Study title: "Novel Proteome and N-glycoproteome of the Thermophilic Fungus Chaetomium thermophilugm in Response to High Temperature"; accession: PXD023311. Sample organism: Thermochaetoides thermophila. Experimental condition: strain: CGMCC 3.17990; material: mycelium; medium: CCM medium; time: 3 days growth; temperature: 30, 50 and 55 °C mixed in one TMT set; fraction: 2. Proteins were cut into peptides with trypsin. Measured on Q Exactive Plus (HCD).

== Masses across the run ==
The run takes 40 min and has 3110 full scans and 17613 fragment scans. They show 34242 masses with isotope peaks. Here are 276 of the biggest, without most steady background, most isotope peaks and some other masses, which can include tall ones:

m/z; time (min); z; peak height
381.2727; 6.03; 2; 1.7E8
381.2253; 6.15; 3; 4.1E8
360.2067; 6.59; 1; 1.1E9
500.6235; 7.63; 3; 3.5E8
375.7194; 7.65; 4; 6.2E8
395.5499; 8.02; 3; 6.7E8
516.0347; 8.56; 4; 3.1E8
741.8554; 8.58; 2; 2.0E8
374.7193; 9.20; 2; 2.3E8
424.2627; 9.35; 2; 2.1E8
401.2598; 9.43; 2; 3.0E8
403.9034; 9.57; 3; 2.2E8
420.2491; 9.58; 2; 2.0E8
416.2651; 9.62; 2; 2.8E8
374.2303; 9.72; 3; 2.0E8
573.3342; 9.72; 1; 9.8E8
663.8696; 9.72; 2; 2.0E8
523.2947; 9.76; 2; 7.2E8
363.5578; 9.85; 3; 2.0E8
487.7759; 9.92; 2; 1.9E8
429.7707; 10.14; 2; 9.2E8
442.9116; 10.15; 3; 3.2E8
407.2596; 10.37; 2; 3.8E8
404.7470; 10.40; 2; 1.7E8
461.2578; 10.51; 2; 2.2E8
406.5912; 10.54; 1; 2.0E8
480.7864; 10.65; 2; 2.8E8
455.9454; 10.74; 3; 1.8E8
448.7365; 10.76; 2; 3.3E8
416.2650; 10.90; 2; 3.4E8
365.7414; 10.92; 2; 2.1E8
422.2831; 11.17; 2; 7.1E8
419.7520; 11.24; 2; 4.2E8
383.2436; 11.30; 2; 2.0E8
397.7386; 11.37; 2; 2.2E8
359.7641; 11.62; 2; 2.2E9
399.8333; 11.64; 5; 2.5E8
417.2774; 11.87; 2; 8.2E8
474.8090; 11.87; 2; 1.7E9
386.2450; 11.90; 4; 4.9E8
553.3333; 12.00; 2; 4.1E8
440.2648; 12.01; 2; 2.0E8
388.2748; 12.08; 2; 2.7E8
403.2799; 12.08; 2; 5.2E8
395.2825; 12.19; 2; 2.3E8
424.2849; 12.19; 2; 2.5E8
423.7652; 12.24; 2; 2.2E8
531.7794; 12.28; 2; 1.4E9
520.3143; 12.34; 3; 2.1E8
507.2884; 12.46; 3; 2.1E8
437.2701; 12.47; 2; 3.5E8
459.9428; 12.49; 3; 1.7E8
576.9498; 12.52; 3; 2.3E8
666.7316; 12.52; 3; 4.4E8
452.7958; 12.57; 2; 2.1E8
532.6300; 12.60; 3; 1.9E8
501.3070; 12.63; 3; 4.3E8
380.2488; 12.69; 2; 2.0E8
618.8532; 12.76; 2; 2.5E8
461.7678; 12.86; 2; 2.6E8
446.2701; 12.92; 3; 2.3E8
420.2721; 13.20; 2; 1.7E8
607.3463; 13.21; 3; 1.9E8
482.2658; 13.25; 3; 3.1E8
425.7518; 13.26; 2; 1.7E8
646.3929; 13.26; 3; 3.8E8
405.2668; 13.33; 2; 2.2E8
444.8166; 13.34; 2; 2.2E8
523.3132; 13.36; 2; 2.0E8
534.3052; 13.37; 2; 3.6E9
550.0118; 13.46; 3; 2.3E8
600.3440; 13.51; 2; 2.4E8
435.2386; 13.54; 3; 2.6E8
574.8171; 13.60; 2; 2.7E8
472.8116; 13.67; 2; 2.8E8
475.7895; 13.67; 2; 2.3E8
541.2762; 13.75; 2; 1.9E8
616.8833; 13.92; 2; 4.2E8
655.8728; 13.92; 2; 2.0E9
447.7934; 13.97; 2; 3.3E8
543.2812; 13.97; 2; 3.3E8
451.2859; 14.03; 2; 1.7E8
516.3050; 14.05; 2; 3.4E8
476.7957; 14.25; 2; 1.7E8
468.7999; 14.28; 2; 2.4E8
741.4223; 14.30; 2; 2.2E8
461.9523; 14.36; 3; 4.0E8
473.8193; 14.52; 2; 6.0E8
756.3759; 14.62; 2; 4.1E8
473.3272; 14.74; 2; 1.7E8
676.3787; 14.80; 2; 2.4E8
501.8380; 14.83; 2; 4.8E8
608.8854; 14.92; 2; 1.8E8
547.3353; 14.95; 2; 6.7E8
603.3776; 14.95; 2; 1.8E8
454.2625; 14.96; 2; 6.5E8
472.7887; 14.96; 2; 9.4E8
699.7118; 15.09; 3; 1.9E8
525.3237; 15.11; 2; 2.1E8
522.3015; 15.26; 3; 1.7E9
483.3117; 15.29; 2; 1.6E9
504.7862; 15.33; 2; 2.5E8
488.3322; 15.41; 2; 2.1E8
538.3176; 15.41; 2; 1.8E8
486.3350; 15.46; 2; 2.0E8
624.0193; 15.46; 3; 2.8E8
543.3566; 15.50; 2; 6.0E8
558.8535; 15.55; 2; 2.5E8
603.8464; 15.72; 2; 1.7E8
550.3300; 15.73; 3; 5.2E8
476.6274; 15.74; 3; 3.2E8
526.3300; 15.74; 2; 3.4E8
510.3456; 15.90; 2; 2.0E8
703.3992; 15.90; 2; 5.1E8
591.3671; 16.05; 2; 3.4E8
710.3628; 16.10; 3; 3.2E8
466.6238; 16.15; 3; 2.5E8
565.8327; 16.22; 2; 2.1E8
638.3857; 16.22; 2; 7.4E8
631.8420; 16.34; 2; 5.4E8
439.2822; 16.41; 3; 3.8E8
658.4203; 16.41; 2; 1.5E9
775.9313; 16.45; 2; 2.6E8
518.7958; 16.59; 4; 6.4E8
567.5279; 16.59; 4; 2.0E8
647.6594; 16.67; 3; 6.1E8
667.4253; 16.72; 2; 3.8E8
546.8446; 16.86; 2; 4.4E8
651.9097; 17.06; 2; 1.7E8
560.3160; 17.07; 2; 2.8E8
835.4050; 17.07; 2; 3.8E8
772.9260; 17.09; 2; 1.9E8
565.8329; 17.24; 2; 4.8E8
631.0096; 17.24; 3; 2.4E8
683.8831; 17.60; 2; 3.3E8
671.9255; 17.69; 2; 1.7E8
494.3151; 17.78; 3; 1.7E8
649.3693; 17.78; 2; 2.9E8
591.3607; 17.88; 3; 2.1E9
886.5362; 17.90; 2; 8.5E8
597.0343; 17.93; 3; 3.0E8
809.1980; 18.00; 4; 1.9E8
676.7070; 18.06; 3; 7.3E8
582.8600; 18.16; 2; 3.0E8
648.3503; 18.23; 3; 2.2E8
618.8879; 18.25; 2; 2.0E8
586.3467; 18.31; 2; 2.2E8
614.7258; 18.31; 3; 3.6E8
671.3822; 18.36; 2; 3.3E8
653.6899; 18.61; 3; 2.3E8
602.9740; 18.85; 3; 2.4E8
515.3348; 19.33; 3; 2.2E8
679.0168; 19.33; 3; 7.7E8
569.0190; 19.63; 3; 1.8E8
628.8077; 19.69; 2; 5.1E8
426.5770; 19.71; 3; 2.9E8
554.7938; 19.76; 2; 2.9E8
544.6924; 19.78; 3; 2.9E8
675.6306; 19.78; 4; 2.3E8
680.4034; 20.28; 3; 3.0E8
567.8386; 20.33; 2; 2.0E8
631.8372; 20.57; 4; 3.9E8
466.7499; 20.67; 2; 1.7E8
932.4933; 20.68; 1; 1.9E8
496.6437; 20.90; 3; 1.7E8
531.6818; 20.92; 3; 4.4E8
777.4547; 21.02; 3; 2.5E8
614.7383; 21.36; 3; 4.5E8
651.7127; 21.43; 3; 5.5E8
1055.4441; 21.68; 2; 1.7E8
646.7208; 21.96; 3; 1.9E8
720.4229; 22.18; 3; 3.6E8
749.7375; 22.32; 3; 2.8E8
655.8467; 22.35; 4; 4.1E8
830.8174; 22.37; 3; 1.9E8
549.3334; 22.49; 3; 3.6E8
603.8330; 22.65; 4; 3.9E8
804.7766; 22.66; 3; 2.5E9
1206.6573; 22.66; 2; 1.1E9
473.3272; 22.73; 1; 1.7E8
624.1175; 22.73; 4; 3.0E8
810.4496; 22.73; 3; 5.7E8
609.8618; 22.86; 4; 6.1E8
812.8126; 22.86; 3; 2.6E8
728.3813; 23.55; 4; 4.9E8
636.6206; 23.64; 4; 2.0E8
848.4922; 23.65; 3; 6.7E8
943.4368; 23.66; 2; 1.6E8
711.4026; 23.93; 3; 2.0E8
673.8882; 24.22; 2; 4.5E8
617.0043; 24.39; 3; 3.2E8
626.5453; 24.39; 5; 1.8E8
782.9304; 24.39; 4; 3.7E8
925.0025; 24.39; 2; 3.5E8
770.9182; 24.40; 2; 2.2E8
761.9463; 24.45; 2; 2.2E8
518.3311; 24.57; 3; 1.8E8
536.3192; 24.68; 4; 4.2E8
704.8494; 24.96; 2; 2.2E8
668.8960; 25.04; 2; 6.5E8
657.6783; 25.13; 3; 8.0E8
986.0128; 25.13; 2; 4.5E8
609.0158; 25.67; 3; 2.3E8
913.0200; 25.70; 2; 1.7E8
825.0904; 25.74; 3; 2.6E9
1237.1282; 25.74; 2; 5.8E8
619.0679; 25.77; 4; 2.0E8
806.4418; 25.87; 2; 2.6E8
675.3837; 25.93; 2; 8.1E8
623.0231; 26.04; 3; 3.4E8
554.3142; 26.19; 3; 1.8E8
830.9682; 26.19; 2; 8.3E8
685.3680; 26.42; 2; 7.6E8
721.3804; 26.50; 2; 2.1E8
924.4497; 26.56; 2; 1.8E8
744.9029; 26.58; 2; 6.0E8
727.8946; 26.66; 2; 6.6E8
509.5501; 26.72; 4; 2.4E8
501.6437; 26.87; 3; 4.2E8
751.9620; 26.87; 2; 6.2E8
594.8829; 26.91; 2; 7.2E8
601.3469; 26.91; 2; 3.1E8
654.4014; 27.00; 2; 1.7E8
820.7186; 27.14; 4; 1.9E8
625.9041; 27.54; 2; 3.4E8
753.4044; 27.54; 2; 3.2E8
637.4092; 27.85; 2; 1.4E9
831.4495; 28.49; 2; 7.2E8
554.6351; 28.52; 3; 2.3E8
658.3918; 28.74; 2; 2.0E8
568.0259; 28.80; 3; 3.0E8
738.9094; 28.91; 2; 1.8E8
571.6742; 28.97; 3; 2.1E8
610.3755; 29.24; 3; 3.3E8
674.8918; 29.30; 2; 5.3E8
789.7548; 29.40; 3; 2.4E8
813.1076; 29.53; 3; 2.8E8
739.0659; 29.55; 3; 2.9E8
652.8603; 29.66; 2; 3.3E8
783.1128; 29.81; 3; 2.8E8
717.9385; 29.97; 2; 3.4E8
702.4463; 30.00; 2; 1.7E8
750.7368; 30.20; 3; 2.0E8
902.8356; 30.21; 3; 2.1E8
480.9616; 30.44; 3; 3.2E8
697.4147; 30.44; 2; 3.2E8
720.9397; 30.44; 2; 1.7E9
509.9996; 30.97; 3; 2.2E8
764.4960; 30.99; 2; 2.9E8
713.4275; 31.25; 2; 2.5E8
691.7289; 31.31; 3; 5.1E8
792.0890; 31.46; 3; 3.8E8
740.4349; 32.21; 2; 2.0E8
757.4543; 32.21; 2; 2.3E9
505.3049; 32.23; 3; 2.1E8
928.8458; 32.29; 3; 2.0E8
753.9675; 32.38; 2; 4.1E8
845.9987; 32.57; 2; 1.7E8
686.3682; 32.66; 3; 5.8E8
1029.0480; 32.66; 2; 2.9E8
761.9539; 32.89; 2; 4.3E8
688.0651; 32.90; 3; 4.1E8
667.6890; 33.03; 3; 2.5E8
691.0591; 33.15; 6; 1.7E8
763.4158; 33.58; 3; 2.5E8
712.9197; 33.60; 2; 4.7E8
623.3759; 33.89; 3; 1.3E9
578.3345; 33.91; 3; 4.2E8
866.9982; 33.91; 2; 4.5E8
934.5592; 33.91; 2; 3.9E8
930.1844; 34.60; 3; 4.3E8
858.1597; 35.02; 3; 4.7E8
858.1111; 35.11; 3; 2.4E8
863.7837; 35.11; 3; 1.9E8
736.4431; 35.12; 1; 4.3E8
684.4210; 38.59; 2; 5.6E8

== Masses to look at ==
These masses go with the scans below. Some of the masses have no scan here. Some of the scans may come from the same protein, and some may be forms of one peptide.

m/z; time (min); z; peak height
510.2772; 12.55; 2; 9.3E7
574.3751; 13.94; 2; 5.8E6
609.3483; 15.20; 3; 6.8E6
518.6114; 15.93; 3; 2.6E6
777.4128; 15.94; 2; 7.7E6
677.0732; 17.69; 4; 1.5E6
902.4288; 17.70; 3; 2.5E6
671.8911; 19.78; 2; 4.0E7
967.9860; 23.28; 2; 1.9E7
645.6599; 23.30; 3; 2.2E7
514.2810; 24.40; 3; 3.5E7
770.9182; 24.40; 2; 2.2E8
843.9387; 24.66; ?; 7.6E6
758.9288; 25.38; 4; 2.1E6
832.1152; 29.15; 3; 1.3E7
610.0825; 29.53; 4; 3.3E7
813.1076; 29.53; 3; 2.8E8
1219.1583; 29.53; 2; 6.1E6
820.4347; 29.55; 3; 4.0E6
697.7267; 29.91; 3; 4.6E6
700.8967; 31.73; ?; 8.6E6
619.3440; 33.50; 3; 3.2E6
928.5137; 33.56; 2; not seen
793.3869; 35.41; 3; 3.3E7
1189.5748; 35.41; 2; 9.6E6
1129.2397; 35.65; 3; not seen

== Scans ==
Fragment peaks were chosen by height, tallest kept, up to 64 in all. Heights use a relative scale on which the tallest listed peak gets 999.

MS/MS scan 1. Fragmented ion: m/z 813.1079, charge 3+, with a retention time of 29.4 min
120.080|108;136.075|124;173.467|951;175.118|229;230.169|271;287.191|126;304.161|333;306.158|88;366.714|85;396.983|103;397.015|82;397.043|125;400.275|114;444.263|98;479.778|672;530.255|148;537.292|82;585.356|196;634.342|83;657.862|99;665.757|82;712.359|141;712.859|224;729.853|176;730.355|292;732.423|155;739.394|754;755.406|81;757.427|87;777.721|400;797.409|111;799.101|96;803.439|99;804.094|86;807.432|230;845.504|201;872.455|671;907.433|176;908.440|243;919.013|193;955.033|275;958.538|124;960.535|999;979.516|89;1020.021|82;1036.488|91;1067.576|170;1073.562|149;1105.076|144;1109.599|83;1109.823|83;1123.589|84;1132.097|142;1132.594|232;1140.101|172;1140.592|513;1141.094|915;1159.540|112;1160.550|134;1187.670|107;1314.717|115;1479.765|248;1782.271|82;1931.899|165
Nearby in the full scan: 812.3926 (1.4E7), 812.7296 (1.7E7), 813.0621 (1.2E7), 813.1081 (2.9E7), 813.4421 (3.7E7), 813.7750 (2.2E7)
Peptide matches:
1. (tmt)-GLANFLDYGAIDK(tmt)APEER	confident, 99%
Source protein: Elongation factor Tu (CTHT_0065730, G0SGB5, Chaetomium thermophilum)
Peaks accounted for: Imm-F (120.080); Imm-Y (136.075); y1 (175.118); cleaved tag (230.169); b1 (287.191); y2 (304.161); b2 (400.275); y6 2+ (479.778); y4 (530.255); y7 2+ (537.292); b4 (585.356); y10 2+ (657.862); b5 (732.423); y11 2+ (739.394); p-NH3 3+ (807.432); b6 (845.504); b13 2+ (919.013); b7 (960.535); b16 2+ (1067.576); b8 (1123.589); b17 2+ (1132.097); b17 2+ isotope (1132.594); y10 (1314.717); b12 (1479.765)

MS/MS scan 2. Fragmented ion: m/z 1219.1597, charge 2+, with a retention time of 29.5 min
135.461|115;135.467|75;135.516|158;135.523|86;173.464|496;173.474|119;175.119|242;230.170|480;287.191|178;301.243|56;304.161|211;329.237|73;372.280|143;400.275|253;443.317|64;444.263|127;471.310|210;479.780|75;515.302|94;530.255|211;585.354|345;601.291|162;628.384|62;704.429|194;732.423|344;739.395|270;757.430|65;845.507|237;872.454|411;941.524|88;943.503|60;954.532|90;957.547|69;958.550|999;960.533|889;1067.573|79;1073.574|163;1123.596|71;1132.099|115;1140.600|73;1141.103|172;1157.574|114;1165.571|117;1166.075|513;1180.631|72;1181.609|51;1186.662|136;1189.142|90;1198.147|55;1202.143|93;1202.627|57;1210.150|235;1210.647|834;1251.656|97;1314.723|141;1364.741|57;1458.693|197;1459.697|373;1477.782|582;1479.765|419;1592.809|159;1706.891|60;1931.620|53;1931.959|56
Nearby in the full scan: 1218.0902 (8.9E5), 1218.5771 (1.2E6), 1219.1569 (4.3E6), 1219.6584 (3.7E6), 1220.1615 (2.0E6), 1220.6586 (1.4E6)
The same neutral mass as scan 1, in a different charge state and at about the same time. Recurring here: scan 1's b12, b16 2+, b17 2+, y1, y2, y4, y10 and y11 2+.
Peptide matches:
1. (tmt)-GLANFLDYGAIDK(tmt)APEER	confident, 99%
Source protein: Elongation factor Tu (CTHT_0065730, G0SGB5, Chaetomium thermophilum)
Peaks accounted for: y1 (175.119); cleaved tag (230.170); b1 (287.191); y2 (304.161); a2 (372.280); b2 (400.275); a3 (443.317); b3 (471.310); y4 (530.255); b4 (585.354); y5 (601.291); a5 (704.429); b5 (732.423); y11 2+ (739.395); b6 (845.507); y6-NH3 (941.524); b7-NH3 (943.503); b14 2+ (954.532); y6 (958.550); b7 (960.533); b16 2+ (1067.573); y7 (1073.574); b8 (1123.596); b17 2+ (1132.099); y8 (1186.662); p-H2O 2+ (1210.150); p-NH3 2+ (1210.647); b10 (1251.656); y10 (1314.723); b11 (1364.741); y11 (1477.782); b12 (1479.765); y12 (1592.809)

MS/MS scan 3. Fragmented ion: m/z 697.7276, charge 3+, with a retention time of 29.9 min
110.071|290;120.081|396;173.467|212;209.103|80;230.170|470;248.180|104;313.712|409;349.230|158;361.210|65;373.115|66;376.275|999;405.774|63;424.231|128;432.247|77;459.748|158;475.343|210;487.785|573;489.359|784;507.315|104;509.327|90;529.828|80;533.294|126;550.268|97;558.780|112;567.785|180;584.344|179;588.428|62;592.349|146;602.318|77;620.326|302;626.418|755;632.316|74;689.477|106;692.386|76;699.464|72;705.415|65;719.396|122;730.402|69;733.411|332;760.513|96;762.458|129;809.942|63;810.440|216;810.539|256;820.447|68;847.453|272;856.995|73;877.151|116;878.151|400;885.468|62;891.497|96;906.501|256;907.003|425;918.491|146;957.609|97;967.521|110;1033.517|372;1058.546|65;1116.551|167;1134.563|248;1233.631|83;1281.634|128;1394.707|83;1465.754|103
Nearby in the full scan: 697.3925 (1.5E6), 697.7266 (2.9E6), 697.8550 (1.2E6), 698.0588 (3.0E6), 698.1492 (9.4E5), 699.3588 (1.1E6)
Peptide matches:
1. (tmt)-MATSLNADTFLAHIK(tmt)	confident, 99%
Source protein: Putative nitroreductase family protein (CTHT_0068060, G0SGZ0, Chaetomium thermophilum)
Peaks accounted for: Imm-H (110.071); Imm-F (120.081); int AH (209.103); cleaved tag (230.170); y3 2+ (313.712); y4 2+ (349.230); b1 (361.210); y1 (376.275); y5 2+ (405.774); b2 (432.247); y2 (489.359); y7 2+ (529.828); b3 (533.294); b4-H2O (602.318); b4 (620.326); y3 (626.418); a5 (705.415); b5 (733.411); y5 (810.539); b6 (847.453); b7 (918.491); y6 (957.609); b8 (1033.517); b9-H2O (1116.551); b9 (1134.563); b10 (1281.634); b11 (1394.707); b12 (1465.754)

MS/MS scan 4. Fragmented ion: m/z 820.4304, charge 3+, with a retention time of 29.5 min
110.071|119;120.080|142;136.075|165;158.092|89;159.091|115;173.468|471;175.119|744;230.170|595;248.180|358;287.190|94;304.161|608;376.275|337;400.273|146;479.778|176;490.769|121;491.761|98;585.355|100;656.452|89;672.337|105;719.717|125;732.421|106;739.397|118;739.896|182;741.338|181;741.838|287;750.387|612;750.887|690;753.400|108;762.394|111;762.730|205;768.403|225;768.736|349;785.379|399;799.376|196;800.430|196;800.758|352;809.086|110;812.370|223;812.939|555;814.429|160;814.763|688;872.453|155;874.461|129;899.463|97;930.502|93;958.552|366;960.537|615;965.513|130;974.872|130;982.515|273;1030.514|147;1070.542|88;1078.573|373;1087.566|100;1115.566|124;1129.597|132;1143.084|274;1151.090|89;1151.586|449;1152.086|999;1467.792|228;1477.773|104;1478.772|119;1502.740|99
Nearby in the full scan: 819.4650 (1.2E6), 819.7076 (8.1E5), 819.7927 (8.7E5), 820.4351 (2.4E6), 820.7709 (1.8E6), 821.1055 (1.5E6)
Relative to scan 2, the neutral mass is about 21.96 Da heavier. The peaks in common include scan 2's b2, b4, b5, y1, y2, y6, y11 and y11 2+. Moved by the same mass, divided by the ion's charge: scan 2's b7 to 982.515, b14 2+ to 965.513, b16 2+ to 1078.573, b17 2+ to 1143.084.
Peptide matches:
1. (tmt)-GLANFLDYGAIDK(tmt)APEER with a sodium ion in place of a proton (+21.982 Da) (unlocalised)	fairly confident, 90%
Source protein: Elongation factor Tu (CTHT_0065730, G0SGB5, Chaetomium thermophilum)
Peaks accounted for: Imm-F (120.080); Imm-Y (136.075); y1-NH3 (158.092); y1 (175.119); cleaved tag (230.170); b1 (287.190); y2 (304.161); b2 (400.273); y6 2+ (479.778); b4 (585.355); b5 (732.421); y11 2+ (739.397); y11 2+ isotope (739.896); y12-NH3 2+ (799.376); p-H2O 3+ (814.429); p-NH3 3+ (814.763); y6 (958.552); b14 2+ (965.513); b7 (982.515); y16 2+ (1030.514); b16 2+ (1078.573); b17 2+ (1143.084); y11 (1477.773); y11 isotope (1478.772)

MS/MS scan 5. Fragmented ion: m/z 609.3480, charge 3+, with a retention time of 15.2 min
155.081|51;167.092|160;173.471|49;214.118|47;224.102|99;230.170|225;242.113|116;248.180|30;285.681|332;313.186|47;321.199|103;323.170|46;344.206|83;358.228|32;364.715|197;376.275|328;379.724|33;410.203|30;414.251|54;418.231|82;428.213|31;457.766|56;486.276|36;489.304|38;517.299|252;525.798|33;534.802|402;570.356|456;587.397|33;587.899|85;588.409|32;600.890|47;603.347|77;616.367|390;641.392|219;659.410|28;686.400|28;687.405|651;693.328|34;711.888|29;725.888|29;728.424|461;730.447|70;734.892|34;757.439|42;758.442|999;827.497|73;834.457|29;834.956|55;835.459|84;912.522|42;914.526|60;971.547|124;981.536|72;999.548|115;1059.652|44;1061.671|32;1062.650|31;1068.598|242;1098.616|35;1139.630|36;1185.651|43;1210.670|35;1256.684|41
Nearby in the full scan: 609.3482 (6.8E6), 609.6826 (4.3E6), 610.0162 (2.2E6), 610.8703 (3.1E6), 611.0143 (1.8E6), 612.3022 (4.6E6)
Peptide matches:
1. (tmt)-GMVVAAPGSVSAH(cam)K(tmt)	fairly confident, 90%
Source protein: Elongation factor Tu (CTHT_0065730, G0SGB5, Chaetomium thermophilum)
Peaks accounted for: int PG (155.081); int PGS-H2O (224.102); cleaved tag (230.170); int PGS (242.113); y2 2+ (285.681); y3 2+ (321.199); y4 2+ (364.715); y1 (376.275); y5 2+ (414.251); b2 (418.231); int PGSVS (428.213); y6 2+ (457.766); y7 2+ (486.276); a3 (489.304); b3 (517.299); y8-H2O 2+ (525.798); y8 2+ (534.802); y2 (570.356); p-H2O 3+ (603.347); b4 (616.367); y3 (641.392); a5 (659.410); b5 (687.405); b13 2+ (725.888); y4 (728.424); a6 (730.447); b6 (758.442); y5 (827.497); b8 (912.522); y6 (914.526); y7 (971.547); b9-H2O (981.536); b9 (999.548); y8 (1068.598); b10 (1098.616); y9 (1139.630); b11 (1185.651); y10 (1210.670); b12 (1256.684)

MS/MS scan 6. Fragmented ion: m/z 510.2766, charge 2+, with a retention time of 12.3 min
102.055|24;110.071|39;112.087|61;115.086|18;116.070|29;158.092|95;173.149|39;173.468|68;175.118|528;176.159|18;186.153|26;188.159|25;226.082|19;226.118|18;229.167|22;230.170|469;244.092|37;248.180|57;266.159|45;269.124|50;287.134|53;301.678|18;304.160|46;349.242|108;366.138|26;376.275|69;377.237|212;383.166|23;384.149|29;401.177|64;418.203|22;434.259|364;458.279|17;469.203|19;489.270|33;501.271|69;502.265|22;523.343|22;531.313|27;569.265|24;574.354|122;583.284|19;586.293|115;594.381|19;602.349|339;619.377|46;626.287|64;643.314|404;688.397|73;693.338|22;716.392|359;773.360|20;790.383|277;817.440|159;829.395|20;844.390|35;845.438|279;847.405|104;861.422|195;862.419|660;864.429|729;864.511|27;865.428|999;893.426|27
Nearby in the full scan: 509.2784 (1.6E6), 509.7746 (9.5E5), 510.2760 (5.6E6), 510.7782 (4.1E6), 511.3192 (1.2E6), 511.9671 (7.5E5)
Peptide matches:
1. (tmt)-FGPANER	confident, 99%
Source protein: ER membrane protein complex subunit 2 (CTHT_0066700, G0SGK9, Chaetomium thermophilum)
Peaks accounted for: Imm-E (102.055); Imm-R-NH3 (112.087); y1-NH3 (158.092); y1 (175.118); int GPA (226.118); cleaved tag (230.170); y2-NH3 (287.134); y2 (304.160); a1 (349.242); b1 (377.237); y3-NH3 (401.177); y3 (418.203); b2 (434.259); p-H2O 2+ (501.271); b3 (531.313); y5-NH3 (569.265); a4 (574.354); y5 (586.293); b4 (602.349); y6-NH3 (626.287); y6 (643.314); a5 (688.397); b5 (716.392); a6 (817.440); b6 (845.438)

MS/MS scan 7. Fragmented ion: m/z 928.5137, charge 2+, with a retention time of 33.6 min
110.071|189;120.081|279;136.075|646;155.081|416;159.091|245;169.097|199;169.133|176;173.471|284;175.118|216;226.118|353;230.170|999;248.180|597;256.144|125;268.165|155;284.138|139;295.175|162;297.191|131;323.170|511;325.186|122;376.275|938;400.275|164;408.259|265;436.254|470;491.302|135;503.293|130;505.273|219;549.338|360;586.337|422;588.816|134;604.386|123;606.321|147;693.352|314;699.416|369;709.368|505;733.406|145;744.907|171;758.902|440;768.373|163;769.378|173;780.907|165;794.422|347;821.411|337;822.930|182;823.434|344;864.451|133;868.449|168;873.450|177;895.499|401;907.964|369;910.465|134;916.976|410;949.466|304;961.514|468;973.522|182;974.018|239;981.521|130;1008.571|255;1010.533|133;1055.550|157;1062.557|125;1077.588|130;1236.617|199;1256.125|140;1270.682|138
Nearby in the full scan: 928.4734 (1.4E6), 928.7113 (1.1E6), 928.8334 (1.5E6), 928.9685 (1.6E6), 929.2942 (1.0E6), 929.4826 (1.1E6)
Peptide matches:
1. (tmt)-GLAN(deam)FLDYGAIDK(tmt)	confident, 98%
Source protein: Elongation factor Tu (CTHT_0065730, G0SGB5, Chaetomium thermophilum)
Peaks accounted for: Imm-F (120.081); Imm-Y (136.075); cleaved tag (230.170); y1 (376.275); b2 (400.275); y2 (491.302); b4 (586.337); y3 (604.386); y10 2+ (693.352); b5 (733.406); y6 (895.499); b7 (961.514); y7 (1010.533); y9 (1270.682)

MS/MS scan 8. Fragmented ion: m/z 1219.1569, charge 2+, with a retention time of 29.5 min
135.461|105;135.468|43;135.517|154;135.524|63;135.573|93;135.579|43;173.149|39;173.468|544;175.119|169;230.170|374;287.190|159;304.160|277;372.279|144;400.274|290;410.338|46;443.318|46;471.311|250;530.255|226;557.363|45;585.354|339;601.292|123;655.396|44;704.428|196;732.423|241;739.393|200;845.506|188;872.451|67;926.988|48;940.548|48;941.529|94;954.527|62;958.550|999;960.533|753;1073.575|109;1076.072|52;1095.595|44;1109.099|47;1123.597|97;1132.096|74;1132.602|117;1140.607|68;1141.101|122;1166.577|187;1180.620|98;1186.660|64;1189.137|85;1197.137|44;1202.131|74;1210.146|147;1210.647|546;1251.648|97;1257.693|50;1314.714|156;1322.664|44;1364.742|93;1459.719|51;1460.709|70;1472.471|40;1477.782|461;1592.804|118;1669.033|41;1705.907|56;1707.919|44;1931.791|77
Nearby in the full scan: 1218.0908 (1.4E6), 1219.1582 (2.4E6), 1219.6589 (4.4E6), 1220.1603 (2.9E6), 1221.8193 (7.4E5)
Same neutral mass as scan 1, at another charge and at about the same time. Recurring here: that scan's b7, b8, b17 2+, y1, y2, y4, y10 and y11 2+.
Peptide matches:
1. (tmt)-GLANFLDYGAIDK(tmt)APEER	confident, 99%
Source protein: Elongation factor Tu (CTHT_0065730, G0SGB5, Chaetomium thermophilum)
Peaks accounted for: y1 (175.119); cleaved tag (230.170); b1 (287.190); y2 (304.160); a2 (372.279); b2 (400.274); a3 (443.318); b3 (471.311); y4 (530.255); a4 (557.363); b4 (585.354); y5 (601.292); int K(tmt)APE (655.396); a5 (704.428); b5 (732.423); y11 2+ (739.393); b6 (845.506); y14 2+ (926.988); y6-H2O (940.548); y6-NH3 (941.529); b14 2+ (954.527); y6 (958.550); b7 (960.533); y7 (1073.575); y17 2+ (1076.072); a8 (1095.595); b8 (1123.597); b17 2+ (1132.096); b17 2+ isotope (1132.602); b9 (1180.620); y8 (1186.660); p-H2O 2+ (1210.146); p-NH3 2+ (1210.647); b10 (1251.648); y9 (1257.693); y10 (1314.714); b11 (1364.742); y11 (1477.782); y12 (1592.804); y13 (1705.907)

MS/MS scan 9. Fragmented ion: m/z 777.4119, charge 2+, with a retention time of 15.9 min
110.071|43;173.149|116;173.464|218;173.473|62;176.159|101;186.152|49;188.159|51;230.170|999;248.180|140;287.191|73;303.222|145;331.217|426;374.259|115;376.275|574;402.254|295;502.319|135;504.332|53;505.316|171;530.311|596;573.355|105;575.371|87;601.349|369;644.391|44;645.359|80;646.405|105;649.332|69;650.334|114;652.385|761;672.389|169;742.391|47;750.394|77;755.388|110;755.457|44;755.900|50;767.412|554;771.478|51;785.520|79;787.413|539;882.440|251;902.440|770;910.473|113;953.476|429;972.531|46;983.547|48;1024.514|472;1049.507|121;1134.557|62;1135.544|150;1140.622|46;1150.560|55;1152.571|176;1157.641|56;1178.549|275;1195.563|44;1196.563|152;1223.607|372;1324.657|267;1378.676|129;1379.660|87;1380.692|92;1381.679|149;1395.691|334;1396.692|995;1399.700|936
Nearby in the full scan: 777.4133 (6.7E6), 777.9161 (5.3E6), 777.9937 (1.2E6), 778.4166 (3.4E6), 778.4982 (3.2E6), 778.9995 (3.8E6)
Peptide matches:
1. (tmt)-TAQAADDFEK(tmt)	confident, 99%
Source protein: Tetratricopeptide repeat and J domain-containing co-chaperone DNJ1 (CTHT_0048310, G0SAZ2, Chaetomium thermophilum)
Peaks accounted for: cleaved tag (230.170); a1 (303.222); b1 (331.217); a2 (374.259); y1 (376.275); b2 (402.254); a3 (502.319); y2 (505.316); b3 (530.311); a4 (573.355); b4 (601.349); a5 (644.391); y3 (652.385); b5 (672.389); y4 (767.412); b6 (787.413); y5 (882.440); b7 (902.440); y6 (953.476); y7 (1024.514); b8 (1049.507); y8-H2O (1134.557); y8-NH3 (1135.544); a9 (1150.560); y8 (1152.571); b9 (1178.549); y9 (1223.607)

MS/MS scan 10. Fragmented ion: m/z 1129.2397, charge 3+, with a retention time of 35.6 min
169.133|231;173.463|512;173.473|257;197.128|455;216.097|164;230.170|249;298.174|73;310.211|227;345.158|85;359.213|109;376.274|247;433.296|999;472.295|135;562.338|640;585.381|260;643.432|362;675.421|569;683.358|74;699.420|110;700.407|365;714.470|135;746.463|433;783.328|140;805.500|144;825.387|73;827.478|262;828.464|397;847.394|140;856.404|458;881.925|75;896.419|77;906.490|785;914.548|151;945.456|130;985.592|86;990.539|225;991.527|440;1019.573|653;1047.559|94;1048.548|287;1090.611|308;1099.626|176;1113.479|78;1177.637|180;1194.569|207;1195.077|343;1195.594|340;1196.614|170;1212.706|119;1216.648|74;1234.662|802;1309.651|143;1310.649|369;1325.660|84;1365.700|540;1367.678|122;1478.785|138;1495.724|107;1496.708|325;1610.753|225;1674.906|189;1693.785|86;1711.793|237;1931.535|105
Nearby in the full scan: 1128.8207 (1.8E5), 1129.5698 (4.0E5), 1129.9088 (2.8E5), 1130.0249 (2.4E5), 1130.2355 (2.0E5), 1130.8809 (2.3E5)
Peptide matches:
1. (tmt)-ELLN(deam)QYGFDGENTPVIMGSALC(cam)ALEGK(tmt)	fairly confident, 95%
Source protein: Elongation factor Tu (CTHT_0065730, G0SGB5, Chaetomium thermophilum)
Peaks accounted for: int PV-CO (169.133); int PV (197.128); int NT (216.097); cleaved tag (230.170); int TPV (298.174); int PVI (310.211); int ALC(cam) (345.158); b1 (359.213); y1 (376.274); y2 (433.296); b2 (472.295); y3 (562.338); b3 (585.381); y4 (675.421); y11 2+ (683.358); b4 (700.407); y5 (746.463); b5 (828.464); y6 (906.490); b6 (991.527); y7 (1019.573); b7 (1048.548); y8 (1090.611); y9 (1177.637); y10-H2O (1216.648); y10 (1234.662); b9 (1310.649); y11 (1365.700); b10 (1367.678); y12 (1478.785); b11 (1496.708); b12 (1610.753); y14 (1674.906); b13-H2O (1693.785); b13 (1711.793)

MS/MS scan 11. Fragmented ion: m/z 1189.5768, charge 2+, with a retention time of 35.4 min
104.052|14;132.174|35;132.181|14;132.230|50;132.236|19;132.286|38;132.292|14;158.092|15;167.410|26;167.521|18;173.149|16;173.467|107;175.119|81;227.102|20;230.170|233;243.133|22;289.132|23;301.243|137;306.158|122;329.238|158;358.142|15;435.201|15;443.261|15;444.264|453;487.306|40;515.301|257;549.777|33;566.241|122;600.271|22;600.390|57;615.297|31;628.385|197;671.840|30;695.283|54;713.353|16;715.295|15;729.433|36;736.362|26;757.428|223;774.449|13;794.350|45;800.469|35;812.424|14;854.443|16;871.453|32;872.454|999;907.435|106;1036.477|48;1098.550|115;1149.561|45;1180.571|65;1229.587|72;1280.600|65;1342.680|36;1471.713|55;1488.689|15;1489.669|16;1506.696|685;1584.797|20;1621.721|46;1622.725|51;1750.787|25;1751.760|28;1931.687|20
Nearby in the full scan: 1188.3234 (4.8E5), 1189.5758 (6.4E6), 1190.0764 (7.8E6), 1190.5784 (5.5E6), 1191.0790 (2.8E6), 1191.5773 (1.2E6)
Peptide matches:
1. (tmt)-VDALEDPEMLELVEMEMR	confident, 99%
Source protein: Elongation factor Tu (CTHT_0065730, G0SGB5, Chaetomium thermophilum)
Peaks accounted for: Imm-M (104.052); y1-NH3 (158.092); y1 (175.119); int PE (227.102); cleaved tag (230.170); int LE (243.133); y2-NH3 (289.132); a1 (301.243); y2 (306.158); b1 (329.238); int PEM (358.142); y3 (435.201); b2 (444.264); a3 (487.306); b3 (515.301); y4 (566.241); int PEMLE (600.271); a4 (600.390); b4 (628.385); y5 (695.283); int PEMLEL (713.353); a5 (729.433); b5 (757.428); y6 (794.350); b6-H2O (854.443); b6 (872.454); y7 (907.435); y8 (1036.477); b8 (1098.550); y9 (1149.561); p-H2O 2+ (1180.571); b9 (1229.587); y10 (1280.600); b10 (1342.680); b11 (1471.713); y12-H2O (1488.689); y12-NH3 (1489.669); y12 (1506.696); b12 (1584.797); y13 (1621.721); y13 isotope (1622.725)

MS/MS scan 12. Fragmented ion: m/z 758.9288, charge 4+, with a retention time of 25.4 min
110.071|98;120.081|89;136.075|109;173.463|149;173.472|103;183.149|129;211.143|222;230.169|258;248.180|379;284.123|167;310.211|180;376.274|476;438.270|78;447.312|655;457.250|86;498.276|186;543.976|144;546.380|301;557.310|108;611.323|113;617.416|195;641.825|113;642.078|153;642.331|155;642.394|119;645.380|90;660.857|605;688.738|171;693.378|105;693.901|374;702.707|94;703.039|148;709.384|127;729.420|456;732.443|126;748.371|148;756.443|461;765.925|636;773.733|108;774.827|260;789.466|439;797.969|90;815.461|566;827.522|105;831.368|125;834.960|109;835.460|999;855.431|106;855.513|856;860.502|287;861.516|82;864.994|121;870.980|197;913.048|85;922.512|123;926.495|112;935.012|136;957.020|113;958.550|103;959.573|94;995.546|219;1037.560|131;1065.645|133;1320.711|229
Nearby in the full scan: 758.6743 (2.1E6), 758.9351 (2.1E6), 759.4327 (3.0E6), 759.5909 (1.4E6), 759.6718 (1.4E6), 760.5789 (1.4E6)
Peptide matches:
1. (tmt)-AILDNVPLVQAPDAPPK(tmt)DESQK(tmt)	fairly confident, 90%
Source protein: Replication factor C subunit 1 (CTHT_0013800, G0S1J3, Chaetomium thermophilum)
Peaks accounted for: cleaved tag (230.169); int APD (284.123); int VPL (310.211); y1 (376.274); int PLVQ (438.270); y11 3+ (557.310); y7 2+ (645.380); y8 2+ (693.901); y9 2+ (729.420); b5 (756.443); a6 (827.522); y11 2+ (835.460); b6 (855.513); y12 2+ (870.980); y13-NH3 2+ (926.495); y13 2+ (935.012); b8 (1065.645); b21-NH3 2+ (1320.711)

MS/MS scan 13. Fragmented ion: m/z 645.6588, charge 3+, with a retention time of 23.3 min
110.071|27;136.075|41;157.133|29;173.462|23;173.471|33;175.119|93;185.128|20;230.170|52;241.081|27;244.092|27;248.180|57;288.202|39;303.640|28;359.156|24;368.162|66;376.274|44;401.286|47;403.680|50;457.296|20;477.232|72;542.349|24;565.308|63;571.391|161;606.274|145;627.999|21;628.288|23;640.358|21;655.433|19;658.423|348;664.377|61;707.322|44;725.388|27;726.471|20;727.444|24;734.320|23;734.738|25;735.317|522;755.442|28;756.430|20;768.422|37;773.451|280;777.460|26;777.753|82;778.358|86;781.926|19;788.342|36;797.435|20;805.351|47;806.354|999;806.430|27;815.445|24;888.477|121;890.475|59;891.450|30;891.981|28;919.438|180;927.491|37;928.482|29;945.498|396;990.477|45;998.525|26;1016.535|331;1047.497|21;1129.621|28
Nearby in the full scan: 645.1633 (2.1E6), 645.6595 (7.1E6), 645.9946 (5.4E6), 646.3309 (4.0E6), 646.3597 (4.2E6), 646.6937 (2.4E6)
Peptide matches:
1. (tmt)-SC(cam)EEAIAGDN(deam)SGLLLR	confident, 99%
Source protein: Elongation factor Tu (CTHT_0065730, G0SGB5, Chaetomium thermophilum)
Peaks accounted for: int AI-CO (157.133); y1 (175.119); int AI (185.128); cleaved tag (230.170); int AGD (244.092); y2 (288.202); y3 (401.286); b2 (477.232); y11 2+ (565.308); y5 (571.391); b3 (606.274); y6 (658.423); a4 (707.322); b4 (735.317); y7-H2O (755.442); y7-NH3 (756.430); y7 (773.451); a5 (778.358); b5-H2O (788.342); b5 (806.354); y8 (888.477); b6 (919.438); y9-H2O (927.491); y9 (945.498); b7 (990.477); y10-H2O (998.525); y10 (1016.535); b8 (1047.497); y11 (1129.621)

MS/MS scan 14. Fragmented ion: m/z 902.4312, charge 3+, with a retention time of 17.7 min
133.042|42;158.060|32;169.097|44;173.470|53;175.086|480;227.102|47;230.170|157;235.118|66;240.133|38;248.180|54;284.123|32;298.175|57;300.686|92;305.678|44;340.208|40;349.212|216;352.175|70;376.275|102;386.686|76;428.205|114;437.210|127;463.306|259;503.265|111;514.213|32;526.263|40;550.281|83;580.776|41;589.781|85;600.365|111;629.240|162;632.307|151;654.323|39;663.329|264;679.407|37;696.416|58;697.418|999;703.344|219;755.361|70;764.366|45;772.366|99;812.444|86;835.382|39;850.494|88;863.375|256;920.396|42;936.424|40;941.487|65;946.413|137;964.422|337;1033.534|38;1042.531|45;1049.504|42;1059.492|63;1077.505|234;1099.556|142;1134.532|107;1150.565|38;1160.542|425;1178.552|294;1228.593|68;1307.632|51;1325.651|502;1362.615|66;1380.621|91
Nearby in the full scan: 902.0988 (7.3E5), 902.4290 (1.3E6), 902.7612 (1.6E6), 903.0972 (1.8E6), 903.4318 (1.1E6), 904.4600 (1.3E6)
Peptide matches:
1. (tmt)-SADEAC(cam)TLTW(ox)PEGTEDPHSK(tmt)	fairly confident, 90%
Source protein: Elongation factor Tu (CTHT_0065730, G0SGB5, Chaetomium thermophilum)
Peaks accounted for: Imm-C(cam) (133.042); int PE (227.102); cleaved tag (230.170); int PH (235.118); int PEG (284.123); y3 2+ (300.686); y4-H2O 2+ (340.208); y4 2+ (349.212); y1 (376.275); y2 (463.306); b3 (503.265); int PEGTE (514.213); y8 2+ (550.281); y3 (600.365); int PEGTED (629.240); b4 (632.307); y10-H2O 2+ (654.323); y10 2+ (663.329); y4-H2O (679.407); y4 (697.418); b5 (703.344); y11-H2O 2+ (755.361); y11 2+ (764.366); y5 (812.444); a6 (835.382); b6 (863.375); a7 (936.424); y6 (941.487); b7-H2O (946.413); b7 (964.422); y7 (1042.531); a8 (1049.504); b8-H2O (1059.492); b8 (1077.505); y8 (1099.556); a9 (1150.565); b9-H2O (1160.542); b9 (1178.552); y9 (1228.593); y10-H2O (1307.632); y10 (1325.651); b10-H2O (1362.615); b10 (1380.621)

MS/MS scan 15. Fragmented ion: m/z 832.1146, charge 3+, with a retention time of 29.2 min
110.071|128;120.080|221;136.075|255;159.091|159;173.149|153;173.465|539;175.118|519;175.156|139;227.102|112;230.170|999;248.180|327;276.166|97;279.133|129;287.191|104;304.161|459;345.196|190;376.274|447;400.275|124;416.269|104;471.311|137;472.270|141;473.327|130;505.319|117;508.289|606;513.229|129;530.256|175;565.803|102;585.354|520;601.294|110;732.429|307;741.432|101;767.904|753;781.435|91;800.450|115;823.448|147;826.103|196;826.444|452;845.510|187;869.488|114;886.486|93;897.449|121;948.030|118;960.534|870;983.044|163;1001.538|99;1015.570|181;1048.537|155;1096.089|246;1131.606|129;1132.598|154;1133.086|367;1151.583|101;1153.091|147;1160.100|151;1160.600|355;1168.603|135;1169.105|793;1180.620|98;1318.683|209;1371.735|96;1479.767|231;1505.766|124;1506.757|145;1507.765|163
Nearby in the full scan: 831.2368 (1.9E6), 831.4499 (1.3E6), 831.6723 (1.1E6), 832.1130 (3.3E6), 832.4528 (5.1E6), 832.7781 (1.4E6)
Peptide matches: unknown

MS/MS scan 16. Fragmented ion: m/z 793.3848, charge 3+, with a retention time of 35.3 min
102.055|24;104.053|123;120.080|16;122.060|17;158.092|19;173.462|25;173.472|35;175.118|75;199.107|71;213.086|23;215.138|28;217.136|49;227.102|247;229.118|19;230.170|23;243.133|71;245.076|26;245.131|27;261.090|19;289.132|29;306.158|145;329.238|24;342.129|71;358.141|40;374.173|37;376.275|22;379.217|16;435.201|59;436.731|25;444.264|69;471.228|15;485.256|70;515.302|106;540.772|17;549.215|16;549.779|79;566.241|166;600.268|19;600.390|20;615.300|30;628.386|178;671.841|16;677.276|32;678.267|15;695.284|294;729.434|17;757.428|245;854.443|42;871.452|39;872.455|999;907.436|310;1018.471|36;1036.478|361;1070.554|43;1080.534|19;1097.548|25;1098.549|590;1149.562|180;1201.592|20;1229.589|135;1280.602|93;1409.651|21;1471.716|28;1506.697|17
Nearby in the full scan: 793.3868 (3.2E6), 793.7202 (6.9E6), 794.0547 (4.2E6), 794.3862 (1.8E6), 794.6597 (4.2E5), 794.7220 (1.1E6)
Same neutral mass as scan 11, at another charge and at about the same time. Shared peaks include that scan's y3, y4, y5, y7, y8, y9, y10 and y12.
Peptide matches:
1. (tmt)-VDALEDPEMLELVEMEMR	confident, 99%
Source protein: Elongation factor Tu (CTHT_0065730, G0SGB5, Chaetomium thermophilum)
Peaks accounted for: Imm-E (102.055); Imm-M (104.053); y1-NH3 (158.092); y1 (175.118); int PE-CO (199.107); int DP (213.086); int LE-CO (215.138); int ML-CO (217.136); int PE (227.102); int VE (229.118); cleaved tag (230.170); int LE (243.133); int ED (245.076); int ML (245.131); int EM (261.090); y2-NH3 (289.132); y2 (306.158); b1 (329.238); int EDP (342.129); int PEM (358.141); int EML (374.173); y3 (435.201); b2 (444.264); int PEML (471.228); b3 (515.302); y4-NH3 (549.215); y4 (566.241); int PEMLE (600.268); a4 (600.390); b4 (628.386); y5-H2O (677.276); y5 (695.284); a5 (729.434); b5 (757.428); b6-H2O (854.443); b6 (872.455); y7 (907.436); y8-H2O (1018.471); y8 (1036.478); a8 (1070.554); b8-H2O (1080.534); b8 (1098.549); y9 (1149.562); a9 (1201.592); b9 (1229.589); y10 (1280.602); y11 (1409.651); b11 (1471.716); y12 (1506.697)

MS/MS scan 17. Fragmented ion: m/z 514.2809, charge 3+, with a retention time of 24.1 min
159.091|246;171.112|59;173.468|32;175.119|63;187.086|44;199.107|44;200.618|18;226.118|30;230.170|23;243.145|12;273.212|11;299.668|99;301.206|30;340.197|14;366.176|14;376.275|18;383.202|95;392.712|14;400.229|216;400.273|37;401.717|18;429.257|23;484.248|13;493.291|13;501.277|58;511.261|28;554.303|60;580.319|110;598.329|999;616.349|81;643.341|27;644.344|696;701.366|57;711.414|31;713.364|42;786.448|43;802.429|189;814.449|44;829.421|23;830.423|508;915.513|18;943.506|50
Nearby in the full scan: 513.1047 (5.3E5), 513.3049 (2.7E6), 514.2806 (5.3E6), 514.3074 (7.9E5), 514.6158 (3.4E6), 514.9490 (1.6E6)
Peptide matches:
1. (tmt)-AVDEWIPTPQR	confident, 99%
Source protein: Elongation factor Tu (CTHT_0065730, G0SGB5, Chaetomium thermophilum)
Peaks accounted for: Imm-W (159.091); int PT-CO (171.112); y1 (175.119); int PT (199.107); y3 2+ (200.618); int PQ (226.118); cleaved tag (230.170); a1 (273.212); y5 2+ (299.668); b1 (301.206); y3-NH3 (383.202); y3 (400.229); b2 (400.273); y4-NH3 (484.248); y4 (501.277); y5-H2O (580.319); y5 (598.329); a4 (616.349); b4 (644.344); y6 (711.414); a5 (802.429); b5 (830.423); a6 (915.513); b6 (943.506)

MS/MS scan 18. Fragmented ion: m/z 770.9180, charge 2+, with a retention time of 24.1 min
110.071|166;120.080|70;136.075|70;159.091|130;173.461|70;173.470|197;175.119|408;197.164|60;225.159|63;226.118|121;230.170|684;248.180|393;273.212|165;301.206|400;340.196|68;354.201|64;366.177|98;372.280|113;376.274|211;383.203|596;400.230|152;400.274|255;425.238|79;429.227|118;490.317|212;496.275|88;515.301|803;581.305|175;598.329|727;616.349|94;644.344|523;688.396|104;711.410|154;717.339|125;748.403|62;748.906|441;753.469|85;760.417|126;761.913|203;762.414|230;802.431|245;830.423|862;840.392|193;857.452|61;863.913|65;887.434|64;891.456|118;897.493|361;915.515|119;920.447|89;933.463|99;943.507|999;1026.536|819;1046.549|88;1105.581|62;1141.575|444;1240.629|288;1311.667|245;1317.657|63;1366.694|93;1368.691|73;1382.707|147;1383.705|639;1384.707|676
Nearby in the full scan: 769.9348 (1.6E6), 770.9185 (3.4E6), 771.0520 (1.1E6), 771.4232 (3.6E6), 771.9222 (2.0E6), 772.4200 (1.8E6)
Same neutral mass as scan 17, at another charge and at about the same time. Recurring here: scan 17's b2, b4, b5, b6, y1, y3, y5 and y6.
Peptide matches:
1. (tmt)-AVDEWIPTPQR	confident, 99%
Source protein: Elongation factor Tu (CTHT_0065730, G0SGB5, Chaetomium thermophilum)
Peaks accounted for: Imm-W (159.091); y1 (175.119); int PQ (226.118); cleaved tag (230.170); a1 (273.212); b1 (301.206); a2 (372.280); y3-NH3 (383.203); y3 (400.230); b2 (400.274); b3 (515.301); y5-NH3 (581.305); y5 (598.329); a4 (616.349); b4 (644.344); y6 (711.410); p-H2O 2+ (761.913); p-H2O 2+ isotope (762.414); a5 (802.431); b5 (830.423); y7 (897.493); a6 (915.515); b6 (943.507); y8 (1026.536); y10 (1240.629)

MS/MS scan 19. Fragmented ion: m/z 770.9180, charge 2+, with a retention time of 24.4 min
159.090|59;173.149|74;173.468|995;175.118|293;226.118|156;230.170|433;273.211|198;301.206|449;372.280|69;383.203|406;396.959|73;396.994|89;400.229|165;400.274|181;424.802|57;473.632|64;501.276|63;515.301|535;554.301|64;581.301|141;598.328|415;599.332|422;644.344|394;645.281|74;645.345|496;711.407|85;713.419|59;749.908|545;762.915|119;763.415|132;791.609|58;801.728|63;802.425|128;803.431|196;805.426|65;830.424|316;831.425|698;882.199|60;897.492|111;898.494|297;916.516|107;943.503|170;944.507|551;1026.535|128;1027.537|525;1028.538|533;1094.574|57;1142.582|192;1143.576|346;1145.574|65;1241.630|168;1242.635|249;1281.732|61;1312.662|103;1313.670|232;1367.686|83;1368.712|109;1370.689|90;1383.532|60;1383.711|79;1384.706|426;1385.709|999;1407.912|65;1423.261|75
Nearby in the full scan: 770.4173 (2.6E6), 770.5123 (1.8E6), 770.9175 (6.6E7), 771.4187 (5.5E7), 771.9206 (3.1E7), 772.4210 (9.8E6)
The same precursor as scan 18 and at about the same time. Recurring here: scan 18's b5, b6, y1, y3, y5, y6, y7 and y8.
Peptide matches:
1. (tmt)-AVDEWIPTPQR	confident, 99%
Source protein: Elongation factor Tu (CTHT_0065730, G0SGB5, Chaetomium thermophilum)
Peaks accounted for: Imm-W (159.090); y1 (175.118); cleaved tag (230.170); a1 (273.211); b1 (301.206); a2 (372.280); y3-NH3 (383.203); y3 (400.229); b2 (400.274); y4 (501.276); b3 (515.301); y5-NH3 (581.301); y5 (598.328); b4 (644.344); y6 (711.407); a5 (802.425); b5 (830.424); y7 (897.492); b6 (943.503); y8 (1026.535)

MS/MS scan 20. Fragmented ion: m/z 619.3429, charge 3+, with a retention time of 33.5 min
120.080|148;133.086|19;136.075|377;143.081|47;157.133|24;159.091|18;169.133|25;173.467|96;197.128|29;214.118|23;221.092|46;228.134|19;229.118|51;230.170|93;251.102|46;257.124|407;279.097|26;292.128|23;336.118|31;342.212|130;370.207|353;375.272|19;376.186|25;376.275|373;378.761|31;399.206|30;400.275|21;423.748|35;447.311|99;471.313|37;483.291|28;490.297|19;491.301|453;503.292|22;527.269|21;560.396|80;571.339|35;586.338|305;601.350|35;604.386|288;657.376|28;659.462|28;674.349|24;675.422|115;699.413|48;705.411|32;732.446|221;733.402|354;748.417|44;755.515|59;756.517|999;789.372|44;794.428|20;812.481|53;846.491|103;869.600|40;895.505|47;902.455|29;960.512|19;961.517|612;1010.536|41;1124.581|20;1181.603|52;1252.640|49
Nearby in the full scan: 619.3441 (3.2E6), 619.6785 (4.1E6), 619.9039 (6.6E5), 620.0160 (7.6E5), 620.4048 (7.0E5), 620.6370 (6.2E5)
The same neutral mass as scan 7, in a different charge state and at about the same time. The peaks in common include that scan's b4, b5, b7, y1, y2, y3, y6 and y7.
Peptide matches:
1. (tmt)-GLAN(deam)FLDYGAIDK(tmt)	confident, 99%
Source protein: Elongation factor Tu (CTHT_0065730, G0SGB5, Chaetomium thermophilum)
Peaks accounted for: Imm-F (120.080); Imm-Y (136.075); int YG (221.092); int LD (229.118); cleaved tag (230.170); int DY-CO (251.102); int DY (279.097); int YGA (292.128); int DYG (336.118); int N(deam)FL (376.186); y1 (376.275); b2 (400.275); b3 (471.313); y2 (491.301); b4 (586.338); y3 (604.386); y4 (675.422); a5 (705.411); y5 (732.446); b5 (733.402); b6 (846.491); y6 (895.505); b7 (961.517); y7 (1010.536); b8 (1124.581); b9 (1181.603); b10 (1252.640)

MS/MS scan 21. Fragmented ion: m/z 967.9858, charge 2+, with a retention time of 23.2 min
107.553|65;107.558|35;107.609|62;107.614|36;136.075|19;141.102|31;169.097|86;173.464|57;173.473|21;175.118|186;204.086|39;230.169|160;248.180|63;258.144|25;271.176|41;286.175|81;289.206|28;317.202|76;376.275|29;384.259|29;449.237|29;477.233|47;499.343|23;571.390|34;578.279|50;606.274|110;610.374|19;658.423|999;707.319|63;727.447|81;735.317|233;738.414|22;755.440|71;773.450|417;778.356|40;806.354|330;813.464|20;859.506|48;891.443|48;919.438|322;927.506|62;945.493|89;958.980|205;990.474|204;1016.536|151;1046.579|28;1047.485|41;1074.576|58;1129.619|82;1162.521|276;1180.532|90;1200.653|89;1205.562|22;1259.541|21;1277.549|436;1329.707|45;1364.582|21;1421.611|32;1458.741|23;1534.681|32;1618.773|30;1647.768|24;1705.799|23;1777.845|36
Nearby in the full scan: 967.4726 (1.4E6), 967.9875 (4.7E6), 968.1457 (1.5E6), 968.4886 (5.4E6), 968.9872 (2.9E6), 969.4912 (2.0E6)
Same neutral mass as scan 13, at another charge and at about the same time. Recurring here: that scan's b7, y1, y5, y6, y7, y9, y10 and y11.
Peptide matches:
1. (tmt)-SC(cam)EEAIAGDN(deam)SGLLLR	confident, 99%
Source protein: Elongation factor Tu (CTHT_0065730, G0SGB5, Chaetomium thermophilum)
Peaks accounted for: y1 (175.118); cleaved tag (230.169); int SGL (258.144); y2-NH3 (271.176); a1 (289.206); b1 (317.202); y3-NH3 (384.259); a2 (449.237); b2 (477.233); y5 (571.390); a3 (578.279); b3 (606.274); y6 (658.423); a4 (707.319); b4 (735.317); y7-H2O (755.440); y7 (773.450); a5 (778.356); b5 (806.354); a6 (891.443); b6 (919.438); y9 (945.493); p-H2O 2+ (958.980); b7 (990.474); y10 (1016.536); y11 (1129.619); b9 (1162.521); y12 (1200.653); b10-H2O (1259.541); b10 (1277.549); y13 (1329.707); b11 (1364.582); b12 (1421.611); y14 (1458.741); b13 (1534.681); y15 (1618.773); b14 (1647.768)

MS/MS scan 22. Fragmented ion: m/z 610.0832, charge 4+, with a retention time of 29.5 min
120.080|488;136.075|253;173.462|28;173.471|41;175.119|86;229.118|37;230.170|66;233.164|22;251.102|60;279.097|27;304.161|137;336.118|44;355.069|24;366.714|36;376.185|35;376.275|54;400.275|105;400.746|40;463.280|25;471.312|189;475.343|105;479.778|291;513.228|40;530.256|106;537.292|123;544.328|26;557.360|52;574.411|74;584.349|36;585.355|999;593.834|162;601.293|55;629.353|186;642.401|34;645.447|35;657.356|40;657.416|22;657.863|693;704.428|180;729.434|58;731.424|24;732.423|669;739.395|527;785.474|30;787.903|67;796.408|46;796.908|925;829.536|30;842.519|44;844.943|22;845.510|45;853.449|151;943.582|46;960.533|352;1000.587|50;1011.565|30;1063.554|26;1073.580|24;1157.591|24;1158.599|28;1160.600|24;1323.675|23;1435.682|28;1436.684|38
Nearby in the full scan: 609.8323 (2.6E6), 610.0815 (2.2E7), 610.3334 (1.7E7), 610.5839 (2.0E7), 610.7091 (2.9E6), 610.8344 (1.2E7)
The same neutral mass as scan 2, at another charge and at about the same time. The peaks in common include scan 2's b6, b7, y1, y2, y4, y5, y7 and y11 2+.
Peptide matches:
1. (tmt)-GLANFLDYGAIDK(tmt)APEER	confident, 99%
Source protein: Elongation factor Tu (CTHT_0065730, G0SGB5, Chaetomium thermophilum)
Peaks accounted for: Imm-F (120.080); Imm-Y (136.075); y1 (175.119); int LD (229.118); cleaved tag (230.170); int DY-CO (251.102); int DY (279.097); y2 (304.161); int DYG (336.118); int FLD (376.185); b2 (400.275); b3 (471.312); y6 2+ (479.778); y4-NH3 (513.228); y4 (530.256); y7 2+ (537.292); int DK(tmt)A (544.328); a4 (557.360); b4 (585.355); y8 2+ (593.834); y5 (601.293); y9 2+ (629.353); int AIDK(tmt) (657.416); y10 2+ (657.863); a5 (704.428); b5 (732.423); y11 2+ (739.395); y12-H2O 2+ (787.903); y12 2+ (796.908); y13-NH3 2+ (844.943); b6 (845.510); y13 2+ (853.449); b7 (960.533); y7 (1073.580)
Probable second peptide in the scan: (tmt)-AILDSLTGPSAVVK(tmt) (3+), giving y1 (376.275); y2 (475.343); y3 (574.411); b4 (642.401); y4 (645.447); b5 (729.434); y6 (829.536); b6 (842.519); b8 (1000.587)

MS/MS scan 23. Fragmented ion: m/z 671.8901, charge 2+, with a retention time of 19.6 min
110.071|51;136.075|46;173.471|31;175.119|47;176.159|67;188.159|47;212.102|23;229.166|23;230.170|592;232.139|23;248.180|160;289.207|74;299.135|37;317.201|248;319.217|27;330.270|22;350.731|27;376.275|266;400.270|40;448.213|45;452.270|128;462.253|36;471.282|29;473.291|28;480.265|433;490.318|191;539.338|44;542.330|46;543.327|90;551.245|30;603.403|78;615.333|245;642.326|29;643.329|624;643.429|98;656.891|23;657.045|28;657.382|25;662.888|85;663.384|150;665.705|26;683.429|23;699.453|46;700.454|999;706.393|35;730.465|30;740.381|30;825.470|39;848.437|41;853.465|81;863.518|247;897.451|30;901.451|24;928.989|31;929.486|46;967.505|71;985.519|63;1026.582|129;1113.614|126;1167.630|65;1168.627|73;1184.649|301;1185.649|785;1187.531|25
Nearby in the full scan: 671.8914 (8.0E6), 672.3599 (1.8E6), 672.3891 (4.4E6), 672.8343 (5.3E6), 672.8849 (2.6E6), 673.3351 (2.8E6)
Peptide matches:
1. (tmt)-SYYPLNK(tmt)	confident, 99%
Source protein: Putative nitroreductase family protein (CTHT_0068060, G0SGZ0, Chaetomium thermophilum)
Peaks accounted for: Imm-Y (136.075); cleaved tag (230.170); a1 (289.207); b1 (317.201); y4 2+ (350.731); y1 (376.275); a2 (452.270); b2-H2O (462.253); y2-NH3 (473.291); b2 (480.265); y2 (490.318); y3 (603.403); a3 (615.333); b3 (643.329); p-H2O 2+ (662.888); p-NH3 2+ (663.384); y4-NH3 (683.429); y4 (700.454); b4 (740.381); a5 (825.470); b5 (853.465); y5 (863.518); b6 (967.505); y6 (1026.582)

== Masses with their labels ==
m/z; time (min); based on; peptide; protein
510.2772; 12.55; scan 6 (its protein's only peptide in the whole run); (tmt)-FGPANER; ER membrane protein complex subunit 2 (G0SGK9) (rests on one peptide)
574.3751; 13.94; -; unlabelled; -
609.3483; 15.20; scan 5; (tmt)-GMVVAAPGSVSAH(cam)K(tmt); Elongation factor Tu (G0SGB5)
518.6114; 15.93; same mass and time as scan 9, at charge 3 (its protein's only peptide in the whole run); (tmt)-TAQAADDFEK(tmt); Tetratricopeptide repeat and J domain-containing co-chaperone DNJ1 (G0SAZ2) (rests on one peptide)
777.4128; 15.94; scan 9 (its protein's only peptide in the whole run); (tmt)-TAQAADDFEK(tmt); Tetratricopeptide repeat and J domain-containing co-chaperone DNJ1 (G0SAZ2) (rests on one peptide)
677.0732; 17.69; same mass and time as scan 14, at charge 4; (tmt)-SADEAC(cam)TLTW(ox)PEGTEDPHSK(tmt); Elongation factor Tu (G0SGB5)
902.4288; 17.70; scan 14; (tmt)-SADEAC(cam)TLTW(ox)PEGTEDPHSK(tmt); Elongation factor Tu (G0SGB5)
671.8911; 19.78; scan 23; (tmt)-SYYPLNK(tmt); Putative nitroreductase family protein (G0SGZ0)
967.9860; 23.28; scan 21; (tmt)-SC(cam)EEAIAGDN(deam)SGLLLR; Elongation factor Tu (G0SGB5)
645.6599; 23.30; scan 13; (tmt)-SC(cam)EEAIAGDN(deam)SGLLLR; Elongation factor Tu (G0SGB5)
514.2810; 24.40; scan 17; (tmt)-AVDEWIPTPQR; Elongation factor Tu (G0SGB5)
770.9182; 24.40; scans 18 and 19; (tmt)-AVDEWIPTPQR; Elongation factor Tu (G0SGB5)
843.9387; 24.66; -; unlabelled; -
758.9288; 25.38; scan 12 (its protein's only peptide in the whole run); (tmt)-AILDNVPLVQAPDAPPK(tmt)DESQK(tmt); Replication factor C subunit 1 (G0S1J3) (rests on one peptide)
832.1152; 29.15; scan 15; unlabelled; -
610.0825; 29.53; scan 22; (tmt)-GLANFLDYGAIDK(tmt)APEER; Elongation factor Tu (G0SGB5)
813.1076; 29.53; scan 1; (tmt)-GLANFLDYGAIDK(tmt)APEER; Elongation factor Tu (G0SGB5)
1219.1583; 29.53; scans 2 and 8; (tmt)-GLANFLDYGAIDK(tmt)APEER; Elongation factor Tu (G0SGB5)
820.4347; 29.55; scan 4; (tmt)-GLANFLDYGAIDK(tmt)APEER + a sodium ion in place of a proton (+21.982 Da) (site open); Elongation factor Tu (G0SGB5)
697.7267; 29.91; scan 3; (tmt)-MATSLNADTFLAHIK(tmt); Putative nitroreductase family protein (G0SGZ0)
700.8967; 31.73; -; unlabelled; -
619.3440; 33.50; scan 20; (tmt)-GLAN(deam)FLDYGAIDK(tmt); Elongation factor Tu (G0SGB5)
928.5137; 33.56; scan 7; (tmt)-GLAN(deam)FLDYGAIDK(tmt); Elongation factor Tu (G0SGB5)
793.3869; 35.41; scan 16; (tmt)-VDALEDPEMLELVEMEMR; Elongation factor Tu (G0SGB5)
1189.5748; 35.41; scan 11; (tmt)-VDALEDPEMLELVEMEMR; Elongation factor Tu (G0SGB5)
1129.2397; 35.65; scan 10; (tmt)-ELLN(deam)QYGFDGENTPVIMGSALC(cam)ALEGK(tmt); Elongation factor Tu (G0SGB5)

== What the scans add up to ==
- Scans 1, 2, 4, 5, 7, 8, 10, 11, 13, 14, 16, 17, 18, 19, 20, 21 and 22: 8 peptides of Elongation factor Tu (CTHT_0065730, G0SGB5, Chaetomium thermophilum). These scans cover residues 82-99, 180-224, 239-249, 310-325, 335-348 and 380-399 of its 444 residues.
- Scans 3 and 23: 2 peptides of Putative nitroreductase family protein (CTHT_0068060, G0SGZ0, Chaetomium thermophilum). These scans cover residues 1-15 and 19-25 of its 206 residues.